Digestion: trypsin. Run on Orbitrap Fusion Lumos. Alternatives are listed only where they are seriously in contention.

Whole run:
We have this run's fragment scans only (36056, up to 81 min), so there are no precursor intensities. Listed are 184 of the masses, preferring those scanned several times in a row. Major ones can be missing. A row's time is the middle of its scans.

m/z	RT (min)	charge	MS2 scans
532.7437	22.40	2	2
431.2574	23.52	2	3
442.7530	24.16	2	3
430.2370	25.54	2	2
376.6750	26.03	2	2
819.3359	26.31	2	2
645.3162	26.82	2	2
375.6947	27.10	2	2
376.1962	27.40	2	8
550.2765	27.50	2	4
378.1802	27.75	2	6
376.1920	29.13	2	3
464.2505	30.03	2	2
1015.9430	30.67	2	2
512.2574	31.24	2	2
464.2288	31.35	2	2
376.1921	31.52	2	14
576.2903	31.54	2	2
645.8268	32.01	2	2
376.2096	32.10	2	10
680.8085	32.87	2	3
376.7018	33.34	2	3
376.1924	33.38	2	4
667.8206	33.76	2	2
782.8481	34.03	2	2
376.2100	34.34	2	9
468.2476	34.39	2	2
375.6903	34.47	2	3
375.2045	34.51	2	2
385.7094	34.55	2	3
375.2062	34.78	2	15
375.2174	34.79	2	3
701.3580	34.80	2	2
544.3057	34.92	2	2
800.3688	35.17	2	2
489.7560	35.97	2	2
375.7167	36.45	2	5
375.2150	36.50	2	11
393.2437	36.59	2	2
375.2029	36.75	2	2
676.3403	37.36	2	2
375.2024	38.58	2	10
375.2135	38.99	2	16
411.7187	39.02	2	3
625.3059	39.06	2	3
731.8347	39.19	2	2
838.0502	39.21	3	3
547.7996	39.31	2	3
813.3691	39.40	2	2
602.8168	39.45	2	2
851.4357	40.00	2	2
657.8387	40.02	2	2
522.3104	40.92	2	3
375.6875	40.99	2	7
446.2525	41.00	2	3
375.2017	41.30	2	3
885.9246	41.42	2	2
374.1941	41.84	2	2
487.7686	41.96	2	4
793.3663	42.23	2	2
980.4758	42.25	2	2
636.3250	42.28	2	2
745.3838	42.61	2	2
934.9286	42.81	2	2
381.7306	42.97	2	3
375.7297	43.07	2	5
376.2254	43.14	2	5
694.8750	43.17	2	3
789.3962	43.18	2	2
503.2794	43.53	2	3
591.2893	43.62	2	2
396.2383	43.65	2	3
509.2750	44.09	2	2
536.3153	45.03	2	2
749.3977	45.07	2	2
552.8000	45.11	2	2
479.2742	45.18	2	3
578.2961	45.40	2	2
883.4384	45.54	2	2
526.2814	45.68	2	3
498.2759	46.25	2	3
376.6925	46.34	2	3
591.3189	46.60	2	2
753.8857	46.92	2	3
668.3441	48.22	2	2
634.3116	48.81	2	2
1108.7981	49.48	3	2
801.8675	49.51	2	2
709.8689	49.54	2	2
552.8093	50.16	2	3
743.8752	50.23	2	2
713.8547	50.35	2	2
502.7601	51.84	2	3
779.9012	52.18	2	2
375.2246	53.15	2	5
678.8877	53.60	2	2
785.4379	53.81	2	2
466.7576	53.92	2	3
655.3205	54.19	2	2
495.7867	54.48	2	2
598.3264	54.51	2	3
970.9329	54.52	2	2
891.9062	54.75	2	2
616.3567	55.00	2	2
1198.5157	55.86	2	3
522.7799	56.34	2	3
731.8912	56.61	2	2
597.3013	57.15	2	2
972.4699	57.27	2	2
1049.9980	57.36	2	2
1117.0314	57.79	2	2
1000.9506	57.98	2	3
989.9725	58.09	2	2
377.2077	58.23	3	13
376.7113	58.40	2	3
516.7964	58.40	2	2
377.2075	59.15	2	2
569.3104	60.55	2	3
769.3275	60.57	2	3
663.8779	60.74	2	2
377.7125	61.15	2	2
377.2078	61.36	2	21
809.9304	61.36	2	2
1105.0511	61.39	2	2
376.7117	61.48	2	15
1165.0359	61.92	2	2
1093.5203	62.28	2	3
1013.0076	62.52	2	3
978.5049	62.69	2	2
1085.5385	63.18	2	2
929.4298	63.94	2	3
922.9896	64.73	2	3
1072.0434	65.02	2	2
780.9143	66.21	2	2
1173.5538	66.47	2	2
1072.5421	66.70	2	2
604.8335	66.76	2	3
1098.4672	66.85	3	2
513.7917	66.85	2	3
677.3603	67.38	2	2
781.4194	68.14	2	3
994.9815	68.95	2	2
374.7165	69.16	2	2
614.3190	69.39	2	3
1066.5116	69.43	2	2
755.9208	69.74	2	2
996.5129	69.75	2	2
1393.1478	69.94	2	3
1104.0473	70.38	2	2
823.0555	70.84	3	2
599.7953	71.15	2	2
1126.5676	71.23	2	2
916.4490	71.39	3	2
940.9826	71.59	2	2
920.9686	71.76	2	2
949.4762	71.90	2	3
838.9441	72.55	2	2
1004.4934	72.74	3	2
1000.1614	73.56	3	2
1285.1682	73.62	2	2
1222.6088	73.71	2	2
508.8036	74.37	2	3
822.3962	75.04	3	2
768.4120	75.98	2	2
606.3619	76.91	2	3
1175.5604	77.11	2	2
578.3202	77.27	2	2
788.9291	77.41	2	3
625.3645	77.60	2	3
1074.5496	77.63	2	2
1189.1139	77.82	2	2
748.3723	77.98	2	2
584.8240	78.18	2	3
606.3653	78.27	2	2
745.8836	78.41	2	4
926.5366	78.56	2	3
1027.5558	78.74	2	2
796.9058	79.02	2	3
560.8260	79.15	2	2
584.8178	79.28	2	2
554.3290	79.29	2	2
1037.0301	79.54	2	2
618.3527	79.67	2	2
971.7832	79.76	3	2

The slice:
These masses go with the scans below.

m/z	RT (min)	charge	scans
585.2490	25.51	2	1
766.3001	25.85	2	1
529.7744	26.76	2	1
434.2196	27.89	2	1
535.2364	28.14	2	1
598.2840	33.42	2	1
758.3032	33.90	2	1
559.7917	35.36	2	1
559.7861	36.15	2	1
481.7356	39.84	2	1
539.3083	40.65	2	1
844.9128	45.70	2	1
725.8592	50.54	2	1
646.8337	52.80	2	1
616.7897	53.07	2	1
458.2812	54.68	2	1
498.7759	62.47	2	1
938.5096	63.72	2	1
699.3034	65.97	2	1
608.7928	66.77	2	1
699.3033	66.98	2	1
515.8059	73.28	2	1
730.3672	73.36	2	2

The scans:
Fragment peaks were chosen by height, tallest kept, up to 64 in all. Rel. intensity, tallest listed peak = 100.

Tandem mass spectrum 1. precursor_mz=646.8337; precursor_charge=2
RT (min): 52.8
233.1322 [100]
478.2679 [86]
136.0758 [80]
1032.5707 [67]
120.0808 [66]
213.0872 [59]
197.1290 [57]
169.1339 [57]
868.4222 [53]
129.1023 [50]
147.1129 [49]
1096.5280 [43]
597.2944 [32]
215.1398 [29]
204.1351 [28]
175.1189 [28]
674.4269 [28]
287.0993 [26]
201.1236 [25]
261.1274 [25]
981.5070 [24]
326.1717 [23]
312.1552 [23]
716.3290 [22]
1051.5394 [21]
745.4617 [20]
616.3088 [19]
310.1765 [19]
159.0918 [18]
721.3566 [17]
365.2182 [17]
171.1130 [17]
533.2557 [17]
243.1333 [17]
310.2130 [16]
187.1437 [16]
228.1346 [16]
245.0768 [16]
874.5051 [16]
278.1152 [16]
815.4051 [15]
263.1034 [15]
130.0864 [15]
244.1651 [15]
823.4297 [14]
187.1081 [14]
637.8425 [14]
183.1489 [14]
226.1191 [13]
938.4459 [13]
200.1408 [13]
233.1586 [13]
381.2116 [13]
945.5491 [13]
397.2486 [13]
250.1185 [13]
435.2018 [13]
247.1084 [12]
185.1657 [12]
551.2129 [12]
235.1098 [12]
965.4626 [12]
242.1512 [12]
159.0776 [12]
Top hit: VPDIFQDPAYK (prob. 0.99)
Labelled peaks: Imm-F (120.0808) | y1-H2O (129.1023) | y1-NH3 (130.0864) | Imm-Y (136.0758) | y1 (147.1129) | a2 (169.1339) | b2 (197.1290) | y2 (310.1765) | b3 (312.1552) | int. PDI (326.1717) | y3 (381.2116) | y4 (478.2679) | y10²⁺ (597.2944) | y6 (721.3566) | b7 (815.4051) | y7 (868.4222) | b9-H2O (965.4626) | y8 (981.5070) | y9 (1096.5280)
Likely co-fragmented peptide: M[Oxidation]ISAEAPVLFAK [z=2] - b2 (261.1274) | y3 (365.2182) | y6 (674.4269) | b7 (716.3290) | y7 (745.4617) | y8 (874.5051) | y10 (1032.5707)

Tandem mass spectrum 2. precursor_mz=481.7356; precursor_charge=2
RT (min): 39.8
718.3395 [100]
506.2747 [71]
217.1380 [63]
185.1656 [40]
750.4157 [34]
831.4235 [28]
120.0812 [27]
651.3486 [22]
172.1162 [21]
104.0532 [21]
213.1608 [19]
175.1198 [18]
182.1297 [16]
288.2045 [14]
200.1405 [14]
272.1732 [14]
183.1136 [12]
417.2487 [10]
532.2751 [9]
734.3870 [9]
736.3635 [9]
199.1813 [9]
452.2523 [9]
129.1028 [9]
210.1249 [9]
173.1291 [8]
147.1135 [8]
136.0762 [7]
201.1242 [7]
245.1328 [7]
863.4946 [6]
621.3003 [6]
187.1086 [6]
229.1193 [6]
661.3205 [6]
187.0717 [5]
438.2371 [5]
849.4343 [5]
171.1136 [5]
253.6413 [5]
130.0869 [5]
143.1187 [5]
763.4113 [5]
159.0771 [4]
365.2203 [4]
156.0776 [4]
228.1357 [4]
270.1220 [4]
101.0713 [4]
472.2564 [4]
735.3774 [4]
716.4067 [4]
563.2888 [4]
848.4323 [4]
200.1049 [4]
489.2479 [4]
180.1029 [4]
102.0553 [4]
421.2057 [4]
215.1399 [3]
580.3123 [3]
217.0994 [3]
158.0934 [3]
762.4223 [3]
Top hit: MLGEDELR (prob. 0.99)
Labelled peaks: Imm-E (102.0553) | Imm-M (104.0532) | y1-NH3 (158.0934) | y1 (175.1198) | a2 (217.1380) | b2 (245.1328) | y2 (288.2045) | y3 (417.2487) | y4 (532.2751) | y5 (661.3205) | y6 (718.3395) | y7 (831.4235)

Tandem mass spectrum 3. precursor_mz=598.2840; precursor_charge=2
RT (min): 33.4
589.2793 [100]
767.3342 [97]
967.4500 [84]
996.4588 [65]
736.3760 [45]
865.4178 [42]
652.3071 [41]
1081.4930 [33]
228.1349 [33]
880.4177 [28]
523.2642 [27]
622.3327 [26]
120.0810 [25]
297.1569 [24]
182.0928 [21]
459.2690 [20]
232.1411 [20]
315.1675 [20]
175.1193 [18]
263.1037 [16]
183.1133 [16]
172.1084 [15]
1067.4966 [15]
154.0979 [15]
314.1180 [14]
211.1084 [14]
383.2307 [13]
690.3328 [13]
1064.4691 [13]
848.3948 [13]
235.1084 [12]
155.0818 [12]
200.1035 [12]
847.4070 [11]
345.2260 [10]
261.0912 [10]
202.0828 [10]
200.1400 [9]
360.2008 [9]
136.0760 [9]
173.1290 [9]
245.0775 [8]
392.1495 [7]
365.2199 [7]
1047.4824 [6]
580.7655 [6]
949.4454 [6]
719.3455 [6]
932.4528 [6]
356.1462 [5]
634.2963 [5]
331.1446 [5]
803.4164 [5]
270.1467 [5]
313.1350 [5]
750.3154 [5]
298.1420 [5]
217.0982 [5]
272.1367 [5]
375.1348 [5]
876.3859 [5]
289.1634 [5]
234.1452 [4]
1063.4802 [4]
Top hit: QAMENYNIGR (prob. 0.99)
Labelled peaks: Imm-Y (136.0760) | a2 (172.1084) | y1 (175.1193) | b2-H2O (182.0928) | b2 (200.1035) | y2 (232.1411) | int. ME (261.0912) | b3-H2O (313.1350) | b3-NH3 (314.1180) | b3 (331.1446) | y3 (345.2260) | int. MEN (375.1348) | y4 (459.2690) | precursor-H2O²⁺ (589.2793) | y5 (622.3327) | y6-NH3 (719.3455) | y6 (736.3760) | y7-H2O (847.4070) | y7-NH3 (848.3948) | y7 (865.4178) | y8 (996.4588) | y9 (1067.4966)
Likely co-fragmented peptide: INSIDEYANR [z=2] - b2 (228.1349) | y2 (289.1634) | b3 (315.1675) | y3 (360.2008) | y4 (523.2642) | y5 (652.3071) | y6 (767.3342) | y7 (880.4177) | y8 (967.4500) | y9 (1081.4930)

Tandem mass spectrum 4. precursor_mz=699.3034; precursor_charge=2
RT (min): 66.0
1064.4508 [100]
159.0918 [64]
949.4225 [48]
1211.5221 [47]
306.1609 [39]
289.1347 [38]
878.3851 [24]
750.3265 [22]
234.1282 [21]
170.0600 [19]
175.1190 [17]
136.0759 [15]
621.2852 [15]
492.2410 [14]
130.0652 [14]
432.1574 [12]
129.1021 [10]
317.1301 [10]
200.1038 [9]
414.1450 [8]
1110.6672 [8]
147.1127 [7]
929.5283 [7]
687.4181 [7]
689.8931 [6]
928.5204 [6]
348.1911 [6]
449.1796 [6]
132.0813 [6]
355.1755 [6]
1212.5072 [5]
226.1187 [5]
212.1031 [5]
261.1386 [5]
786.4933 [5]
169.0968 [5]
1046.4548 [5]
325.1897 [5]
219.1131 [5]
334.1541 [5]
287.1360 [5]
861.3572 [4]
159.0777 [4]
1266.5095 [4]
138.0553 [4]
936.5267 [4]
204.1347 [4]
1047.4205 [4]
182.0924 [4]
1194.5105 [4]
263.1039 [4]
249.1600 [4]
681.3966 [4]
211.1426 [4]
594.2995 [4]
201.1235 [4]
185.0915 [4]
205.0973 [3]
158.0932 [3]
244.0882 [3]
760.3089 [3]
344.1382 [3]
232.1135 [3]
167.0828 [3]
Top hit: WFDAQEEWMR (prob. 0.99)
Labelled peaks: y1-NH3 (158.0932) | Imm-W (159.0918) | y1 (175.1190) | int. AQ (200.1038) | int. FD (263.1039) | y2-NH3 (289.1347) | y2 (306.1609) | b2 (334.1541) | b3 (449.1796) | y3 (492.2410) | y4 (621.2852) | y5 (750.3265) | y6-NH3 (861.3572) | y6 (878.3851) | y7 (949.4225) | y8-NH3 (1047.4205) | y8 (1064.4508) | y9 (1211.5221)

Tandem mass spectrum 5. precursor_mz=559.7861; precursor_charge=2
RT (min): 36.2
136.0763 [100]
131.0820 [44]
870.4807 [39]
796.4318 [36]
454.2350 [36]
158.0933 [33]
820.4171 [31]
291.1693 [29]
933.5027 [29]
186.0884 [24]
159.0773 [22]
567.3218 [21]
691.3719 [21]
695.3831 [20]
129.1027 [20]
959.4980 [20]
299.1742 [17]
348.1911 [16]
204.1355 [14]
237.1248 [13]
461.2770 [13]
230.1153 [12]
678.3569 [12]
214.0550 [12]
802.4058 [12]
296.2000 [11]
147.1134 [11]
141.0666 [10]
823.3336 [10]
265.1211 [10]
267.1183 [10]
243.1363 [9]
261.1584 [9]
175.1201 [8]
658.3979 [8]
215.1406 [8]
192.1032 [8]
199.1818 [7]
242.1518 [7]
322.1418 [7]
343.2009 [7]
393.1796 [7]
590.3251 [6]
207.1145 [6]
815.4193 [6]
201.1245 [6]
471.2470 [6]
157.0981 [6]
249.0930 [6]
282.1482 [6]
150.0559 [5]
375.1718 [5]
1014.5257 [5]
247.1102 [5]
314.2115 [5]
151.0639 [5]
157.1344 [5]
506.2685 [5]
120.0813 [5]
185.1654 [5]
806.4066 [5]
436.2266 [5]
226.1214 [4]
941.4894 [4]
Top hit: NALETELSNK (prob. 0.90)
Labelled peaks: y1-H2O (129.1027) | y1 (147.1134) | a2 (158.0933) | b2 (186.0884) | y2 (261.1584) | b3-NH3 (282.1482) | b3 (299.1742) | y3 (348.1911) | y4 (461.2770) | y5 (590.3251) | y6 (691.3719) | y7-H2O (802.4058) | y7 (820.4171) | y8 (933.5027)

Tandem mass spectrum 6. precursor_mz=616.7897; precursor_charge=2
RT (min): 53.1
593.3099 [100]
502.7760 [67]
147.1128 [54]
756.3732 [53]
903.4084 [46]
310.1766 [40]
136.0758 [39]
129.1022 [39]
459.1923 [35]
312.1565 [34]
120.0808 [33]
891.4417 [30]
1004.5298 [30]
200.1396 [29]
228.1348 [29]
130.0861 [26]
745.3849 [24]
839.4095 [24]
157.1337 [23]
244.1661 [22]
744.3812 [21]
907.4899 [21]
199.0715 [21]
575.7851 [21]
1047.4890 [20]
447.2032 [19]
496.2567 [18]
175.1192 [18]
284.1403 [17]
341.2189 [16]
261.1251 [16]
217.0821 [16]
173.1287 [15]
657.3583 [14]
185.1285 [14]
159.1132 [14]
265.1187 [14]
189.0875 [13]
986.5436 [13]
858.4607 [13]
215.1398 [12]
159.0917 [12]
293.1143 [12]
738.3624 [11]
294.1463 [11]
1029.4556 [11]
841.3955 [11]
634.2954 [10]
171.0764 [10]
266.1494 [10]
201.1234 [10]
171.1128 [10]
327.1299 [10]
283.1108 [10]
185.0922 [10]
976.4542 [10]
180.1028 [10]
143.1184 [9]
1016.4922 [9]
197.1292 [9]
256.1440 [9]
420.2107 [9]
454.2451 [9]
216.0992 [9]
Top hit: ESIM[Oxidation]YPWYK (prob. 0.99)
Labelled peaks: y1-H2O (129.1022) | y1-NH3 (130.0861) | Imm-Y (136.0758) | y1 (147.1128) | Imm-W (159.0917) | a2 (189.0875) | b2-H2O (199.0715) | b2 (217.0821) | y2 (310.1766) | b3-H2O (312.1565) | int. YPW (447.2032) | b4-H2O (459.1923) | y3 (496.2567) | y4 (593.3099) | y5 (756.3732) | y6-CH4SO (839.4095) | y6 (903.4084) | y7 (1016.4922)

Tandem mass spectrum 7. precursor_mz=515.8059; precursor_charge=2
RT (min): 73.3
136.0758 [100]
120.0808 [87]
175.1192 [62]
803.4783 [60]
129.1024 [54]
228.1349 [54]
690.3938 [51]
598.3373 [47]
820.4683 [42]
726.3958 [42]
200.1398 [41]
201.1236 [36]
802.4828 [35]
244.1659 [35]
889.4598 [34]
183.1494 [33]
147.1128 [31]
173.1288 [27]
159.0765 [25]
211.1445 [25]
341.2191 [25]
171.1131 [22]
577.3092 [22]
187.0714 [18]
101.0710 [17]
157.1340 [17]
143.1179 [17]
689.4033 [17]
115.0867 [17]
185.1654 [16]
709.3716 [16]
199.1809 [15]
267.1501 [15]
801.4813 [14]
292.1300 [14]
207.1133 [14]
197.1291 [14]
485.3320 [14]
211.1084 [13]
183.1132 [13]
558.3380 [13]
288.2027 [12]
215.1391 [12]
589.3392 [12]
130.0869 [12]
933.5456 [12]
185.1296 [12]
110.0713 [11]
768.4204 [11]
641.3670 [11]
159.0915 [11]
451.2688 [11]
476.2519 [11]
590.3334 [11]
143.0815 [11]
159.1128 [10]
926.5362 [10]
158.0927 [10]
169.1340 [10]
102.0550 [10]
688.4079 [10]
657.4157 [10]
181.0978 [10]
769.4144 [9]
Top hit: VELVIGASGGK via the M+1 peak (prob. 0.80)
Labelled peaks: Imm-E (102.0550) | y1-H2O (129.1024) | y1-NH3 (130.0869) | y1 (147.1128) | a2 (201.1236) | b2-H2O (211.1084) | y6 (476.2519) | y7 (589.3392) | y8 (688.4079) | y9 (801.4813) | y9+i (802.4828)

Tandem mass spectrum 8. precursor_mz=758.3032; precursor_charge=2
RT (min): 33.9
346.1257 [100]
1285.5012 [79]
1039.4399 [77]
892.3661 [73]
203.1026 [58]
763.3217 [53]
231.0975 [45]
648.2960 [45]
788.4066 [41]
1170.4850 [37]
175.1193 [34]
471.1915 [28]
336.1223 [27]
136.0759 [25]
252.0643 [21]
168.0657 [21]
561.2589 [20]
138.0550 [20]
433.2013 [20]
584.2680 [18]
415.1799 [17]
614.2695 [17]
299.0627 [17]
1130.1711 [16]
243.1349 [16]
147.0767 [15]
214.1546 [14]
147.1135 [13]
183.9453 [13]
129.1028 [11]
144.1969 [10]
Top hit: TEDMFEDSQEER (prob. 0.99)
Labelled peaks: y1 (175.1193) | a2 (203.1026) | b2 (231.0975) | b3 (346.1257) | y3 (433.2013) | y4 (561.2589) | y5 (648.2960) | y6 (763.3217) | y7 (892.3661) | y8 (1039.4399) | y9 (1170.4850) | y10 (1285.5012)

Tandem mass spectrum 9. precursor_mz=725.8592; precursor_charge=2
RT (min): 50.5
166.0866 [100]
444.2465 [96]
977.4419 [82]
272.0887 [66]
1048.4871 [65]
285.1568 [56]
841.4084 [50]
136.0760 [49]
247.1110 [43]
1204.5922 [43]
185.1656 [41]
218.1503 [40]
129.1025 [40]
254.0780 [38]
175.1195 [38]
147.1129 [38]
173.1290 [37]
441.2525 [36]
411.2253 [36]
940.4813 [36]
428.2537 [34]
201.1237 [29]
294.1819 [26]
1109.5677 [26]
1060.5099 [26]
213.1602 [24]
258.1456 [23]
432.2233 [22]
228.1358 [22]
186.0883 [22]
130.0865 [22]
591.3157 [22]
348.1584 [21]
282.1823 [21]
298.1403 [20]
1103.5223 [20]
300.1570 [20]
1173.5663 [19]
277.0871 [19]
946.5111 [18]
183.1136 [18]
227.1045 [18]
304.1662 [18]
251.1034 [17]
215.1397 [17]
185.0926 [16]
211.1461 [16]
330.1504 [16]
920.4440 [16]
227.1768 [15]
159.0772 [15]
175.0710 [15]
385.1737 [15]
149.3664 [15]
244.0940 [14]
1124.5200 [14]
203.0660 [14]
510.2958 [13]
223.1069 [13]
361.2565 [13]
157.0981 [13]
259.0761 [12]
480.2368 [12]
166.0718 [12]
Top hit: VM[Oxidation]TYVSYFPEAK (prob. 0.99)
Labelled peaks: y1-H2O (129.1025) | y1-NH3 (130.0865) | Imm-Y (136.0760) | y1 (147.1129) | b2-CH4SO (183.1136) | y2-NH3 (201.1237) | y2 (218.1503) | b2 (247.1110) | int. PEA (298.1403) | b3-H2O (330.1504) | b3 (348.1584) | y4 (444.2465) | y5 (591.3157) | y7 (841.4084) | y8 (940.4813) | y10 (1204.5922)

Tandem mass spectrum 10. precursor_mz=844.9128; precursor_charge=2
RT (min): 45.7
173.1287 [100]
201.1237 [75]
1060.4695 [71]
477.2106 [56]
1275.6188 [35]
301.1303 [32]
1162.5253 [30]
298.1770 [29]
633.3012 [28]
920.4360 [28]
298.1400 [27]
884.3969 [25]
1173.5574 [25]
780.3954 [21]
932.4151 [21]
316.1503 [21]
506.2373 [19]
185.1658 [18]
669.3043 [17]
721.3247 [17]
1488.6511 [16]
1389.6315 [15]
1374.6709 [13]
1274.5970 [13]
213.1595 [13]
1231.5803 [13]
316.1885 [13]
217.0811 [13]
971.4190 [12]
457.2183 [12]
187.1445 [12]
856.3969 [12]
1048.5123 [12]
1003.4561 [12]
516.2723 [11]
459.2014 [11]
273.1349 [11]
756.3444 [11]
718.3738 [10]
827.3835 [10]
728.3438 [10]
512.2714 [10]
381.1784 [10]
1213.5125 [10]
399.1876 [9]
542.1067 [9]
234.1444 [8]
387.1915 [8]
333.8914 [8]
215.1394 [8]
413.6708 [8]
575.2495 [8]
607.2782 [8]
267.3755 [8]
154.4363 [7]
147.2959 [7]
Top hit: TVVDTLGASPDGVHYSA (prob. 0.99)
Labelled peaks: a2 (173.1287) | int. TL-CO (187.1445) | b2 (201.1237) | int. TL (215.1394) | int. DT (217.0811) | int. HY-CO (273.1349) | int. VDT-H2O (298.1400) | int. HY (301.1303) | int. VDT (316.1503) | int. DTLG (387.1915) | int. GVHY (457.2183) | y4-H2O (459.2014) | y4 (477.2106) | int. PDGVH (506.2373) | b5 (516.2723) | y6 (633.3012) | int. PDGVHY (669.3043) | y9 (932.4151) | y10 (1003.4561) | y11 (1060.4695) | y12 (1173.5574) | y13 (1274.5970) | y14 (1389.6315)

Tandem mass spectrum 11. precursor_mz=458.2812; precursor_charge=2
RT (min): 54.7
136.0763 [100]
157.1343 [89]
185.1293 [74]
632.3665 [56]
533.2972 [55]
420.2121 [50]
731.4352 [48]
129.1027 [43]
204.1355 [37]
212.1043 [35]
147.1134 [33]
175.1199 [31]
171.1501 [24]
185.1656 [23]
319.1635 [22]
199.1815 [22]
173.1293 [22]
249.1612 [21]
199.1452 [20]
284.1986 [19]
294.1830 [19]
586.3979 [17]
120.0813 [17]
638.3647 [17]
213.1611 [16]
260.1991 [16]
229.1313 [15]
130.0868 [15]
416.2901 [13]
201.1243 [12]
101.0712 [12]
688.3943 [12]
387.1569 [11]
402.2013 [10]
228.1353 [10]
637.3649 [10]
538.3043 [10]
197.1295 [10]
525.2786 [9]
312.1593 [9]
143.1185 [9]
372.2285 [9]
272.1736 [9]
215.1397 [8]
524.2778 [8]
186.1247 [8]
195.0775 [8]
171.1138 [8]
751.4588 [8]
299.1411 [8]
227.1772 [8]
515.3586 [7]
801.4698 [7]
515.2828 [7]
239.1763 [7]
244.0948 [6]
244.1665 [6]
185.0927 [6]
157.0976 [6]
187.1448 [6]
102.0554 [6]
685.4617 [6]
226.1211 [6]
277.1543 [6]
Top hit: LAVVITDGK (prob. 0.99)
Labelled peaks: y1-H2O (129.1027) | y1-NH3 (130.0868) | int. AV-CO (143.1185) | y1 (147.1134) | a2 (157.1343) | int. AV (171.1138) | int. VV-CO (171.1501) | b2 (185.1293) | int. VI-CO (185.1656) | y2-H2O (186.1247) | int. IT-CO (187.1448) | int. IT-H2O (197.1295) | int. VV (199.1452) | y2 (204.1355) | int. VI (213.1611) | int. IT (215.1397) | b3 (284.1986) | y3 (319.1635) | y4-H2O (402.2013) | y4 (420.2121) | y5-H2O (515.2828) | y5 (533.2972) | y6 (632.3665) | y7 (731.4352)

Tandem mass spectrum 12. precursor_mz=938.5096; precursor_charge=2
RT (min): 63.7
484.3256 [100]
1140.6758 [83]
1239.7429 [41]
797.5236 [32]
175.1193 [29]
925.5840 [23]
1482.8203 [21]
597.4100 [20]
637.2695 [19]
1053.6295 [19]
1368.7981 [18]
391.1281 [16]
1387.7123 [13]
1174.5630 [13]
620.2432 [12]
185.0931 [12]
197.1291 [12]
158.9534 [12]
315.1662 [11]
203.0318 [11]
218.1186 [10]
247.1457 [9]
Top hit: VFM[Oxidation]NEVSQQSLIPVIR (prob. 0.99)
Labelled peaks: y1 (175.1193) | int. PV (197.1291) | b2 (247.1457) | int. VSQ (315.1662) | int. M[Oxidation]NE (391.1281) | y4 (484.3256) | y5 (597.4100) | b5-NH3 (620.2432) | b5 (637.2695) | y7 (797.5236) | y8 (925.5840) | y9 (1053.6295) | y10 (1140.6758) | y11 (1239.7429) | y12 (1368.7981) | y13 (1482.8203)

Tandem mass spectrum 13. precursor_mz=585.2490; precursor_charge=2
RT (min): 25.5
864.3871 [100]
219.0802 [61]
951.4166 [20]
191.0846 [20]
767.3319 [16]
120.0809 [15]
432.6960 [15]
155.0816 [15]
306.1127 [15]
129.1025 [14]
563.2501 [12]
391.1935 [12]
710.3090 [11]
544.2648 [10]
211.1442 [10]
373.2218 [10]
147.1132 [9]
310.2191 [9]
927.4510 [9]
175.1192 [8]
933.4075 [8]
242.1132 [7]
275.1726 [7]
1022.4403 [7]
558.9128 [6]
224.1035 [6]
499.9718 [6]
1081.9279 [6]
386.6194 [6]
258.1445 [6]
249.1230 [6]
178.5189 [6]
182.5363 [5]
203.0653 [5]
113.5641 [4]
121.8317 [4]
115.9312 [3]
Top hit: M[Oxidation]ASPGFGDESR (prob. 0.99)
Labelled peaks: Imm-F (120.0809) | b2-CH4SO (155.0816) | y1 (175.1192) | a2 (191.0846) | b2 (219.0802) | b3-CH4SO (242.1132) | b3 (306.1127) | y3 (391.1935) | y8²⁺ (432.6960) | y6 (710.3090) | y7 (767.3319) | y8 (864.3871) | y9-H2O (933.4075) | y9 (951.4166)

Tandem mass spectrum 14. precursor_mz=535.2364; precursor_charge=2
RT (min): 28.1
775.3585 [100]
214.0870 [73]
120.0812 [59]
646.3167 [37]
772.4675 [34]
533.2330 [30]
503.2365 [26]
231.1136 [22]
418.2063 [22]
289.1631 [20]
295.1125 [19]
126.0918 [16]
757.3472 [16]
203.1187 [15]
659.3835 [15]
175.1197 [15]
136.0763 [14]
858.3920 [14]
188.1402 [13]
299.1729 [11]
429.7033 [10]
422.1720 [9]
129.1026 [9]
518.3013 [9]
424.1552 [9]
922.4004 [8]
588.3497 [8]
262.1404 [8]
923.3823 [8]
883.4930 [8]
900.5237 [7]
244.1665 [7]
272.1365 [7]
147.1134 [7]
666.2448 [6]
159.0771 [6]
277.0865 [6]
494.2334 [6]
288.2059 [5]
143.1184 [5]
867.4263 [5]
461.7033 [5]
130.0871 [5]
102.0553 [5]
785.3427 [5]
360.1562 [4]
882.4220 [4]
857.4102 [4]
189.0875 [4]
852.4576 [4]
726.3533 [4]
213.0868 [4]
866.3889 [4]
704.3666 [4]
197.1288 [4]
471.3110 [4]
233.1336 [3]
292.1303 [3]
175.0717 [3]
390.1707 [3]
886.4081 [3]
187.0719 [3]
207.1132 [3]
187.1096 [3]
Top hit: FM[Oxidation]ELDENR (prob. 0.99)
Labelled peaks: Imm-E (102.0553) | Imm-F (120.0812) | y1 (175.1197) | b2-CH4SO (231.1136) | y2-NH3 (272.1365) | int. M[Oxidation]E (277.0865) | y2 (289.1631) | b2 (295.1125) | b3-CH4SO (360.1562) | int. M[Oxidation]EL (390.1707) | y3 (418.2063) | b3 (424.1552) | y7-CH4SO²⁺ (429.7033) | y7²⁺ (461.7033) | precursor-CH4SO²⁺ (503.2365) | y4 (533.2330) | y5 (646.3167) | y6-H2O (757.3472) | y6 (775.3585) | y7 (922.4004)

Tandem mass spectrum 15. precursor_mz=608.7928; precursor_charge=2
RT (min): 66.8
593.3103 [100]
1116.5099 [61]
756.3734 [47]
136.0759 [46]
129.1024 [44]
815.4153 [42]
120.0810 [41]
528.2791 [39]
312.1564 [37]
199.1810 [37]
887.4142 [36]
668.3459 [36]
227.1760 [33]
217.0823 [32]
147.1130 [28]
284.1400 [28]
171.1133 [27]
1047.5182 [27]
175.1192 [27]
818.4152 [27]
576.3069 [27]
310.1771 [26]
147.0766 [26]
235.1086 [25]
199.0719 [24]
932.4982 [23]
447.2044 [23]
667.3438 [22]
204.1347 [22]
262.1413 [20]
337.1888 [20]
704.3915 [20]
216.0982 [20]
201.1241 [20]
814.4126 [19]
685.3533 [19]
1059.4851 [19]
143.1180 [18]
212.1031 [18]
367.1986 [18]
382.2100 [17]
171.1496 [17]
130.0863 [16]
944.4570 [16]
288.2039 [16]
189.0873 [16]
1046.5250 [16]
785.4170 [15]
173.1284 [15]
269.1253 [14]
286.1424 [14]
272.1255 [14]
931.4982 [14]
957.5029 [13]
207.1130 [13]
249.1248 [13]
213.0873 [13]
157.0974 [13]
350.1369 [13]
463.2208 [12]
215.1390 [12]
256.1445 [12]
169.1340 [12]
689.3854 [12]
Relative to scan 6, this peptide measures about 15.99 Da lighter. Recurring here: that scan's b2, y1, y2, y4 and y5. Moved by the same mass: scan 6's y6 to 887.4142.
Top hit: ESIMYPWYK (prob. 0.99)
Labelled peaks: y1-H2O (129.1024) | y1-NH3 (130.0863) | Imm-Y (136.0759) | y1 (147.1130) | a2 (189.0873) | b2-H2O (199.0719) | b2 (217.0823) | y2 (310.1771) | b3-H2O (312.1564) | int. YPW (447.2044) | y4 (593.3103) | y5 (756.3734) | y6 (887.4142)

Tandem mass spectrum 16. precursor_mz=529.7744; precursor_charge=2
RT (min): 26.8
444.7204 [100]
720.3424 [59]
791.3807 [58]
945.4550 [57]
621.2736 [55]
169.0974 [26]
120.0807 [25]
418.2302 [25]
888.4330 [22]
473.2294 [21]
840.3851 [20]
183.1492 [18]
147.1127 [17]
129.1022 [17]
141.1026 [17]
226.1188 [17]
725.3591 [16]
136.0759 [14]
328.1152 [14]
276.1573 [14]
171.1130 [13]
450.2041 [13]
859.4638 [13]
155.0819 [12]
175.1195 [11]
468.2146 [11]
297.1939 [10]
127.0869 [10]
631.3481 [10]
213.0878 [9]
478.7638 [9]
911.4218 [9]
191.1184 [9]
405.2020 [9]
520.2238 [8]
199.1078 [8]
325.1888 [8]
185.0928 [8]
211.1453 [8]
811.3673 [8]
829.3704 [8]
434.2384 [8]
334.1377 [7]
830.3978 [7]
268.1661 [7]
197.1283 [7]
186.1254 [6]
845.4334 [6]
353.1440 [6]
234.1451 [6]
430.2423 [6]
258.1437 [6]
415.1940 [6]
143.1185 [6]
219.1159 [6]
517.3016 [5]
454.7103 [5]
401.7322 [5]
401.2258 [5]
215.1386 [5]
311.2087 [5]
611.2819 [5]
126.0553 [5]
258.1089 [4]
Top hit: IGPAVTDEEK (prob. 0.99)
Labelled peaks: int. GP-CO (127.0869) | y1-H2O (129.1022) | int. PA-CO (141.1026) | a2 (143.1185) | y1 (147.1127) | int. GP (155.0819) | int. PA (169.0974) | b2 (171.1130) | int. GPA (226.1188) | y2-H2O (258.1437) | b3 (268.1661) | y2 (276.1573) | int. GPAV (325.1888) | y3 (405.2020) | y8²⁺ (444.7204) | y9²⁺ (473.2294) | y4 (520.2238) | y5 (621.2736) | y6 (720.3424) | y7 (791.3807) | y8 (888.4330) | y9 (945.4550)

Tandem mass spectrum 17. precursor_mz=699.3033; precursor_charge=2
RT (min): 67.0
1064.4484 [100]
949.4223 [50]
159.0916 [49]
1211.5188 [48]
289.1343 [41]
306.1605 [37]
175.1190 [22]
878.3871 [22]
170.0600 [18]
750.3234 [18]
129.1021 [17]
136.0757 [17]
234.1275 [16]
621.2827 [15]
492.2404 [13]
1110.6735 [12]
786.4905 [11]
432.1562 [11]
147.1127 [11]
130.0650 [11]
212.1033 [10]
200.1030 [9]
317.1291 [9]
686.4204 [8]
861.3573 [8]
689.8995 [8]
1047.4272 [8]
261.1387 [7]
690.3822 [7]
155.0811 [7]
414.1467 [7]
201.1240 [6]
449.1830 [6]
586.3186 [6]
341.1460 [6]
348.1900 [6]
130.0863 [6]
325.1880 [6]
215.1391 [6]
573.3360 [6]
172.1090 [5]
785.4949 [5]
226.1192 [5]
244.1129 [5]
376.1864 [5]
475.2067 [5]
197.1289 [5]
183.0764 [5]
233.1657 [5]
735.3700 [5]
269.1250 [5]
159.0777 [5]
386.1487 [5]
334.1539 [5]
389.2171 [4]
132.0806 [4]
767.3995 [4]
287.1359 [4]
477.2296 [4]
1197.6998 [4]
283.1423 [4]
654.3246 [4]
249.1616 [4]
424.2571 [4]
The same precursor as scan 4. Recurring here: that scan's y2, y3, y4, y5, y6, y7, y8 and y9.
Top hit: WFDAQEEWMR (prob. 0.99)
Labelled peaks: Imm-W (159.0916) | y1 (175.1190) | y2-NH3 (289.1343) | y2 (306.1605) | b2 (334.1539) | b3 (449.1830) | y3 (492.2404) | y4 (621.2827) | y5 (750.3234) | y6-NH3 (861.3573) | y6 (878.3871) | y7 (949.4223) | y8-NH3 (1047.4272) | y8 (1064.4484) | y9 (1211.5188)
Likely co-fragmented peptide: QASPNIVIALAGNK [z=2] - y1 (147.1127) | b2 (200.1030) | b3 (287.1359) | y4 (389.2171) | y6 (573.3360) | y7 (686.4204) | y8 (785.4949)

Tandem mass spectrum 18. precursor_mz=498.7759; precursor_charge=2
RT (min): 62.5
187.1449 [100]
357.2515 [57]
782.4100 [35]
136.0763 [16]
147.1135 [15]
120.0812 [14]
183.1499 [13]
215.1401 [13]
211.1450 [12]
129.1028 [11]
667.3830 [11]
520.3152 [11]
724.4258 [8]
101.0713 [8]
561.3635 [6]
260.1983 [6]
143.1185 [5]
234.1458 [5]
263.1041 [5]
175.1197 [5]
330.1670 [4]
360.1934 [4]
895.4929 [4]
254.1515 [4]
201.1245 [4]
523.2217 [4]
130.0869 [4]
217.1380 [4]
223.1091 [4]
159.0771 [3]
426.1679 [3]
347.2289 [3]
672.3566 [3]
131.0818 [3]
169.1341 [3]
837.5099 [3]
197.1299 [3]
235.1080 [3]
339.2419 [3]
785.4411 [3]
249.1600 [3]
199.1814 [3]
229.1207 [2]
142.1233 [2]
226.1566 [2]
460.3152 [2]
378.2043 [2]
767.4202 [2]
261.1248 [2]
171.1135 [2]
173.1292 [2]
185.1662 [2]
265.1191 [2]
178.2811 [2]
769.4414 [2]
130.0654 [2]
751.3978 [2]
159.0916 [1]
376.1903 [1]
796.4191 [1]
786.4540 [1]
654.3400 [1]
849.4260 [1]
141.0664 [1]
Top hit: TLDFYPLK (prob. 0.99)
Labelled peaks: Imm-F (120.0812) | y1-H2O (129.1028) | y1-NH3 (130.0869) | Imm-Y (136.0763) | y1 (147.1135) | int. PL-CO (183.1499) | a2 (187.1449) | b2-H2O (197.1299) | int. LD-CO (201.1245) | int. PL (211.1450) | b2 (215.1401) | int. LD (229.1207) | int. DF-CO (235.1080) | y2 (260.1983) | int. YP (261.1248) | int. DF (263.1041) | b3 (330.1670) | y3-H2O (339.2419) | y3 (357.2515) | int. LDF (376.1903) | int. DFY (426.1679) | y4 (520.3152) | int. DFYP (523.2217) | y5 (667.3830) | y6 (782.4100) | y7 (895.4929)

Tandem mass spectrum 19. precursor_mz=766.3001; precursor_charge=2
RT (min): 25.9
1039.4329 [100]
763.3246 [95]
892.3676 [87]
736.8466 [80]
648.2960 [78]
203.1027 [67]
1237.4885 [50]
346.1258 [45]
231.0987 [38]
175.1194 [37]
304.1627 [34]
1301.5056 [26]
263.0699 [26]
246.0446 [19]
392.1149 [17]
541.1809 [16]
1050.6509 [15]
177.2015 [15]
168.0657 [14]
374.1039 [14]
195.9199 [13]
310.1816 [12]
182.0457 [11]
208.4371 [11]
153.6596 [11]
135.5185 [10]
Against scan 8, this peptide measures about 15.99 Da heavier. Shared peaks include scan 8's b2, b3, y1, y5, y6, y7 and y8. Shifted by that mass: that scan's y10 to 1301.5056.
Top hit: TEDM[Oxidation]FEDSQEER (prob. 0.99)
Labelled peaks: y1 (175.1194) | a2 (203.1027) | b2 (231.0987) | int. DM[Oxidation] (263.0699) | y2 (304.1627) | b3 (346.1258) | int. EDM[Oxidation]-H2O (374.1039) | int. EDM[Oxidation] (392.1149) | y5 (648.2960) | y6 (763.3246) | y7 (892.3676) | y8 (1039.4329) | y10 (1301.5056)

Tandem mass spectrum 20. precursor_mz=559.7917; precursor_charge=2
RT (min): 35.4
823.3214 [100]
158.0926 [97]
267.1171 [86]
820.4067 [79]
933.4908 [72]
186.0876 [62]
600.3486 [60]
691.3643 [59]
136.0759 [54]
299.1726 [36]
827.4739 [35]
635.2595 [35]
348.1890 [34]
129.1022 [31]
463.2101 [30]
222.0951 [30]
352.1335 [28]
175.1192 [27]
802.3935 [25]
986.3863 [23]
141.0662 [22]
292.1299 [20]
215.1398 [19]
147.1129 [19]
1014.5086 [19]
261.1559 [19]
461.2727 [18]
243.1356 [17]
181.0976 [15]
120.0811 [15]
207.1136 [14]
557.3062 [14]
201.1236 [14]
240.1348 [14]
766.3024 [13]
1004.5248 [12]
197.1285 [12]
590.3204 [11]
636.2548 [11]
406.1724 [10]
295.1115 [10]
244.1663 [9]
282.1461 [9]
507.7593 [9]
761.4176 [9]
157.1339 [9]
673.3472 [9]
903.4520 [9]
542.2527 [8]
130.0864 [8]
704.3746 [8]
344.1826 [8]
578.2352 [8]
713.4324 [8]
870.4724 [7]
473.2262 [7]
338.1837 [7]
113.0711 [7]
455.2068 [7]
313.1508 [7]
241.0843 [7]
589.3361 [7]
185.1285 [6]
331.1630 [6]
The same precursor as scan 5. Recurring here: that scan's y1, y2, y3, y4, y5, y6, y7 and y8.
Top hit: NALETELSNK (prob. 0.99)
Labelled peaks: y1-H2O (129.1022) | y1-NH3 (130.0864) | y1 (147.1129) | a2 (158.0926) | b2 (186.0876) | y2 (261.1559) | b3-NH3 (282.1461) | b3 (299.1726) | y3-NH3 (331.1630) | int. LET (344.1826) | y3 (348.1890) | y4 (461.2727) | int. LETE (473.2262) | y5 (590.3204) | y6-H2O (673.3472) | y6 (691.3643) | y7-H2O (802.3935) | y7 (820.4067) | y8 (933.4908) | y9 (1004.5248)

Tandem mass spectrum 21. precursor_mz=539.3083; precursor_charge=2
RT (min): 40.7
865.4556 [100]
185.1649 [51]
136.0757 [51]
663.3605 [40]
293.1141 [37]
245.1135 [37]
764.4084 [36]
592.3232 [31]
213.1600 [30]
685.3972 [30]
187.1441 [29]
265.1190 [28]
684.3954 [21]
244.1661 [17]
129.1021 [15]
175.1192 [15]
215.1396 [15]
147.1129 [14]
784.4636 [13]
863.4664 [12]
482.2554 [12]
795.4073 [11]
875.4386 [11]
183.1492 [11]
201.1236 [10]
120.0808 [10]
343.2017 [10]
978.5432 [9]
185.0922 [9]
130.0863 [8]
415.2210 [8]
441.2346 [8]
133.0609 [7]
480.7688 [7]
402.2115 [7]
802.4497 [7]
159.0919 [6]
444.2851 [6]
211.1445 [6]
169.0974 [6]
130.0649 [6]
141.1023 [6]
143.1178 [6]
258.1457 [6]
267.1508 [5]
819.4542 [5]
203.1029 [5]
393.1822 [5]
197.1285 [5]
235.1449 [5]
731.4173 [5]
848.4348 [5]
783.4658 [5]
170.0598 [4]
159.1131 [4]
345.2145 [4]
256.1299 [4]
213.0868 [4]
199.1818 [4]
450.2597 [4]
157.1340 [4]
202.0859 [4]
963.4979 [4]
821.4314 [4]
Top hit: VLTTAGNFVR (prob. 0.99)
Labelled peaks: Imm-F (120.0808) | y1 (175.1192) | a2 (185.1649) | b2 (213.1600) | y9-H2O²⁺ (480.7688) | y5 (592.3232) | y6 (663.3605) | y7 (764.4084) | y8-NH3 (848.4348) | y8 (865.4556) | y9 (978.5432)

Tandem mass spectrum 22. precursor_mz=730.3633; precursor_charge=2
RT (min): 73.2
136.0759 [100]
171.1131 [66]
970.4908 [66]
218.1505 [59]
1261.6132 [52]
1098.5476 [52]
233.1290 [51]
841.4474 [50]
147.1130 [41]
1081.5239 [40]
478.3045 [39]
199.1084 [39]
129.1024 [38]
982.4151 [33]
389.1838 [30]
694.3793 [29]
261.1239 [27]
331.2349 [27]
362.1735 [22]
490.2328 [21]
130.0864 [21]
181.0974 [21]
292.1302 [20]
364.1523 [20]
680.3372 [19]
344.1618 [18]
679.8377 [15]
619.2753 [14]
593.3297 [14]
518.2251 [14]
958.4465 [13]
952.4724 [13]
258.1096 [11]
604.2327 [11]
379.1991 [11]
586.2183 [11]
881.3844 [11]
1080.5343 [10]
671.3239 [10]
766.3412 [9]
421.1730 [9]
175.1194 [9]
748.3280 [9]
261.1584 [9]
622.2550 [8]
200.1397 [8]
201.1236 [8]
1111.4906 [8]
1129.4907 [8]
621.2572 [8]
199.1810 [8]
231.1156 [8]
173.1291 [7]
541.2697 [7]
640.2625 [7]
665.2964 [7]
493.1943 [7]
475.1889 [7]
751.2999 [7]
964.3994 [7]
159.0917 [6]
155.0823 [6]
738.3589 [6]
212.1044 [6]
Top hit: TPYQEFTDFLAK (prob. 0.99)
Labelled peaks: y1-H2O (129.1024) | y1-NH3 (130.0864) | Imm-Y (136.0759) | y1 (147.1130) | a2 (171.1131) | b2-H2O (181.0974) | b2 (199.1084) | y2-H2O (200.1397) | y2-NH3 (201.1236) | y2 (218.1505) | int. PY-CO (233.1290) | int. QE (258.1096) | int. PY (261.1239) | int. FL (261.1584) | int. YQ (292.1302) | y3 (331.2349) | b3-H2O (344.1618) | b3 (362.1735) | int. FTD (364.1523) | int. PYQ (389.1838) | int. YQE (421.1730) | y4 (478.3045) | b4 (490.2328) | int. EFTD (493.1943) | int. PYQE (518.2251) | y9-NH3²⁺ (541.2697) | y5 (593.3297) | b5 (619.2753) | int. PYQEF (665.2964) | y11-NH3²⁺ (671.3239) | y11²⁺ (679.8377) | y11²⁺+i (680.3372) | y6 (694.3793) | b6-H2O (748.3280) | b6 (766.3412) | y7 (841.4474) | y8-H2O (952.4724) | b8-H2O (964.3994) | y8 (970.4908) | b8 (982.4151) | y9-H2O (1080.5343) | y9-NH3 (1081.5239) | y9 (1098.5476) | b9 (1129.4907) | y10 (1261.6132)

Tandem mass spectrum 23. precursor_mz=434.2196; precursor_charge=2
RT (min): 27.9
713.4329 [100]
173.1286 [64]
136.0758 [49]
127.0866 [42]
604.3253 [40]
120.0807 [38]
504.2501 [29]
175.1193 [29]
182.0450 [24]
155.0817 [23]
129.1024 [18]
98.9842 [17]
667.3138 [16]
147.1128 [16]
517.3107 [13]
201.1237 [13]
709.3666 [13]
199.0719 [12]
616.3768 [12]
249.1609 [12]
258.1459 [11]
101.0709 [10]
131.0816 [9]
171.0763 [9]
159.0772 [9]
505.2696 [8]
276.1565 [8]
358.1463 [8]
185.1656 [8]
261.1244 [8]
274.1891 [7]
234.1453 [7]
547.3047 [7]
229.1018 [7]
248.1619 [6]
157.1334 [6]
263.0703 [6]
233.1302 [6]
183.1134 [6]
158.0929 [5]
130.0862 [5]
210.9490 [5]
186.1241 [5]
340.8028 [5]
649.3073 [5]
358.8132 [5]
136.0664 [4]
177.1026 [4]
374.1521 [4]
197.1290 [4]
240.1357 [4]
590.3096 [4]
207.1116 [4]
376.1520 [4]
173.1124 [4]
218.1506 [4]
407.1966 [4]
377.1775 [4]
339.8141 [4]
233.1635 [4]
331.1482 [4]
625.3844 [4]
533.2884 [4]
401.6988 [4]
Top hit: TVYPMEK (prob. 0.85)
Labelled peaks: y1-H2O (129.1024) | y1-NH3 (130.0862) | Imm-Y (136.0758) | y1 (147.1128) | a2 (173.1286) | b2-H2O (183.1134) | b2 (201.1237) | y2-H2O (258.1459) | y2 (276.1565) | int. PME (358.1463) | y3 (407.1966) | y4 (504.2501) | y5-H2O (649.3073) | y5 (667.3138)

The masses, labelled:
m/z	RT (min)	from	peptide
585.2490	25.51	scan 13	M[Oxidation]ASPGFGDESR
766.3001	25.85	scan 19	TEDM[Oxidation]FEDSQEER
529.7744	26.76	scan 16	IGPAVTDEEK
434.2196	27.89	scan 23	TVYPMEK
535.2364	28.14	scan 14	FM[Oxidation]ELDENR
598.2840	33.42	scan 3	QAMENYNIGR
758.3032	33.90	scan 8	TEDMFEDSQEER
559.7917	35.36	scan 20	NALETELSNK
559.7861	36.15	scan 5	NALETELSNK
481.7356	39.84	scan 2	MLGEDELR
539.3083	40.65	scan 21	VLTTAGNFVR
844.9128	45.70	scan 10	TVVDTLGASPDGVHYSA
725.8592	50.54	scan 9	VM[Oxidation]TYVSYFPEAK
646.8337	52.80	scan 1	VPDIFQDPAYK
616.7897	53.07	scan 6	ESIM[Oxidation]YPWYK
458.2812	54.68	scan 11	LAVVITDGK
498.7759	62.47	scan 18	TLDFYPLK
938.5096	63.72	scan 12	VFM[Oxidation]NEVSQQSLIPVIR
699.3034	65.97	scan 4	WFDAQEEWMR
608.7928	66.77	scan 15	ESIMYPWYK
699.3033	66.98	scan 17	WFDAQEEWMR
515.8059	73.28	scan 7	VELVIGASGGK via the M+1 peak (uncertain)
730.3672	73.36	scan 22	TPYQEFTDFLAK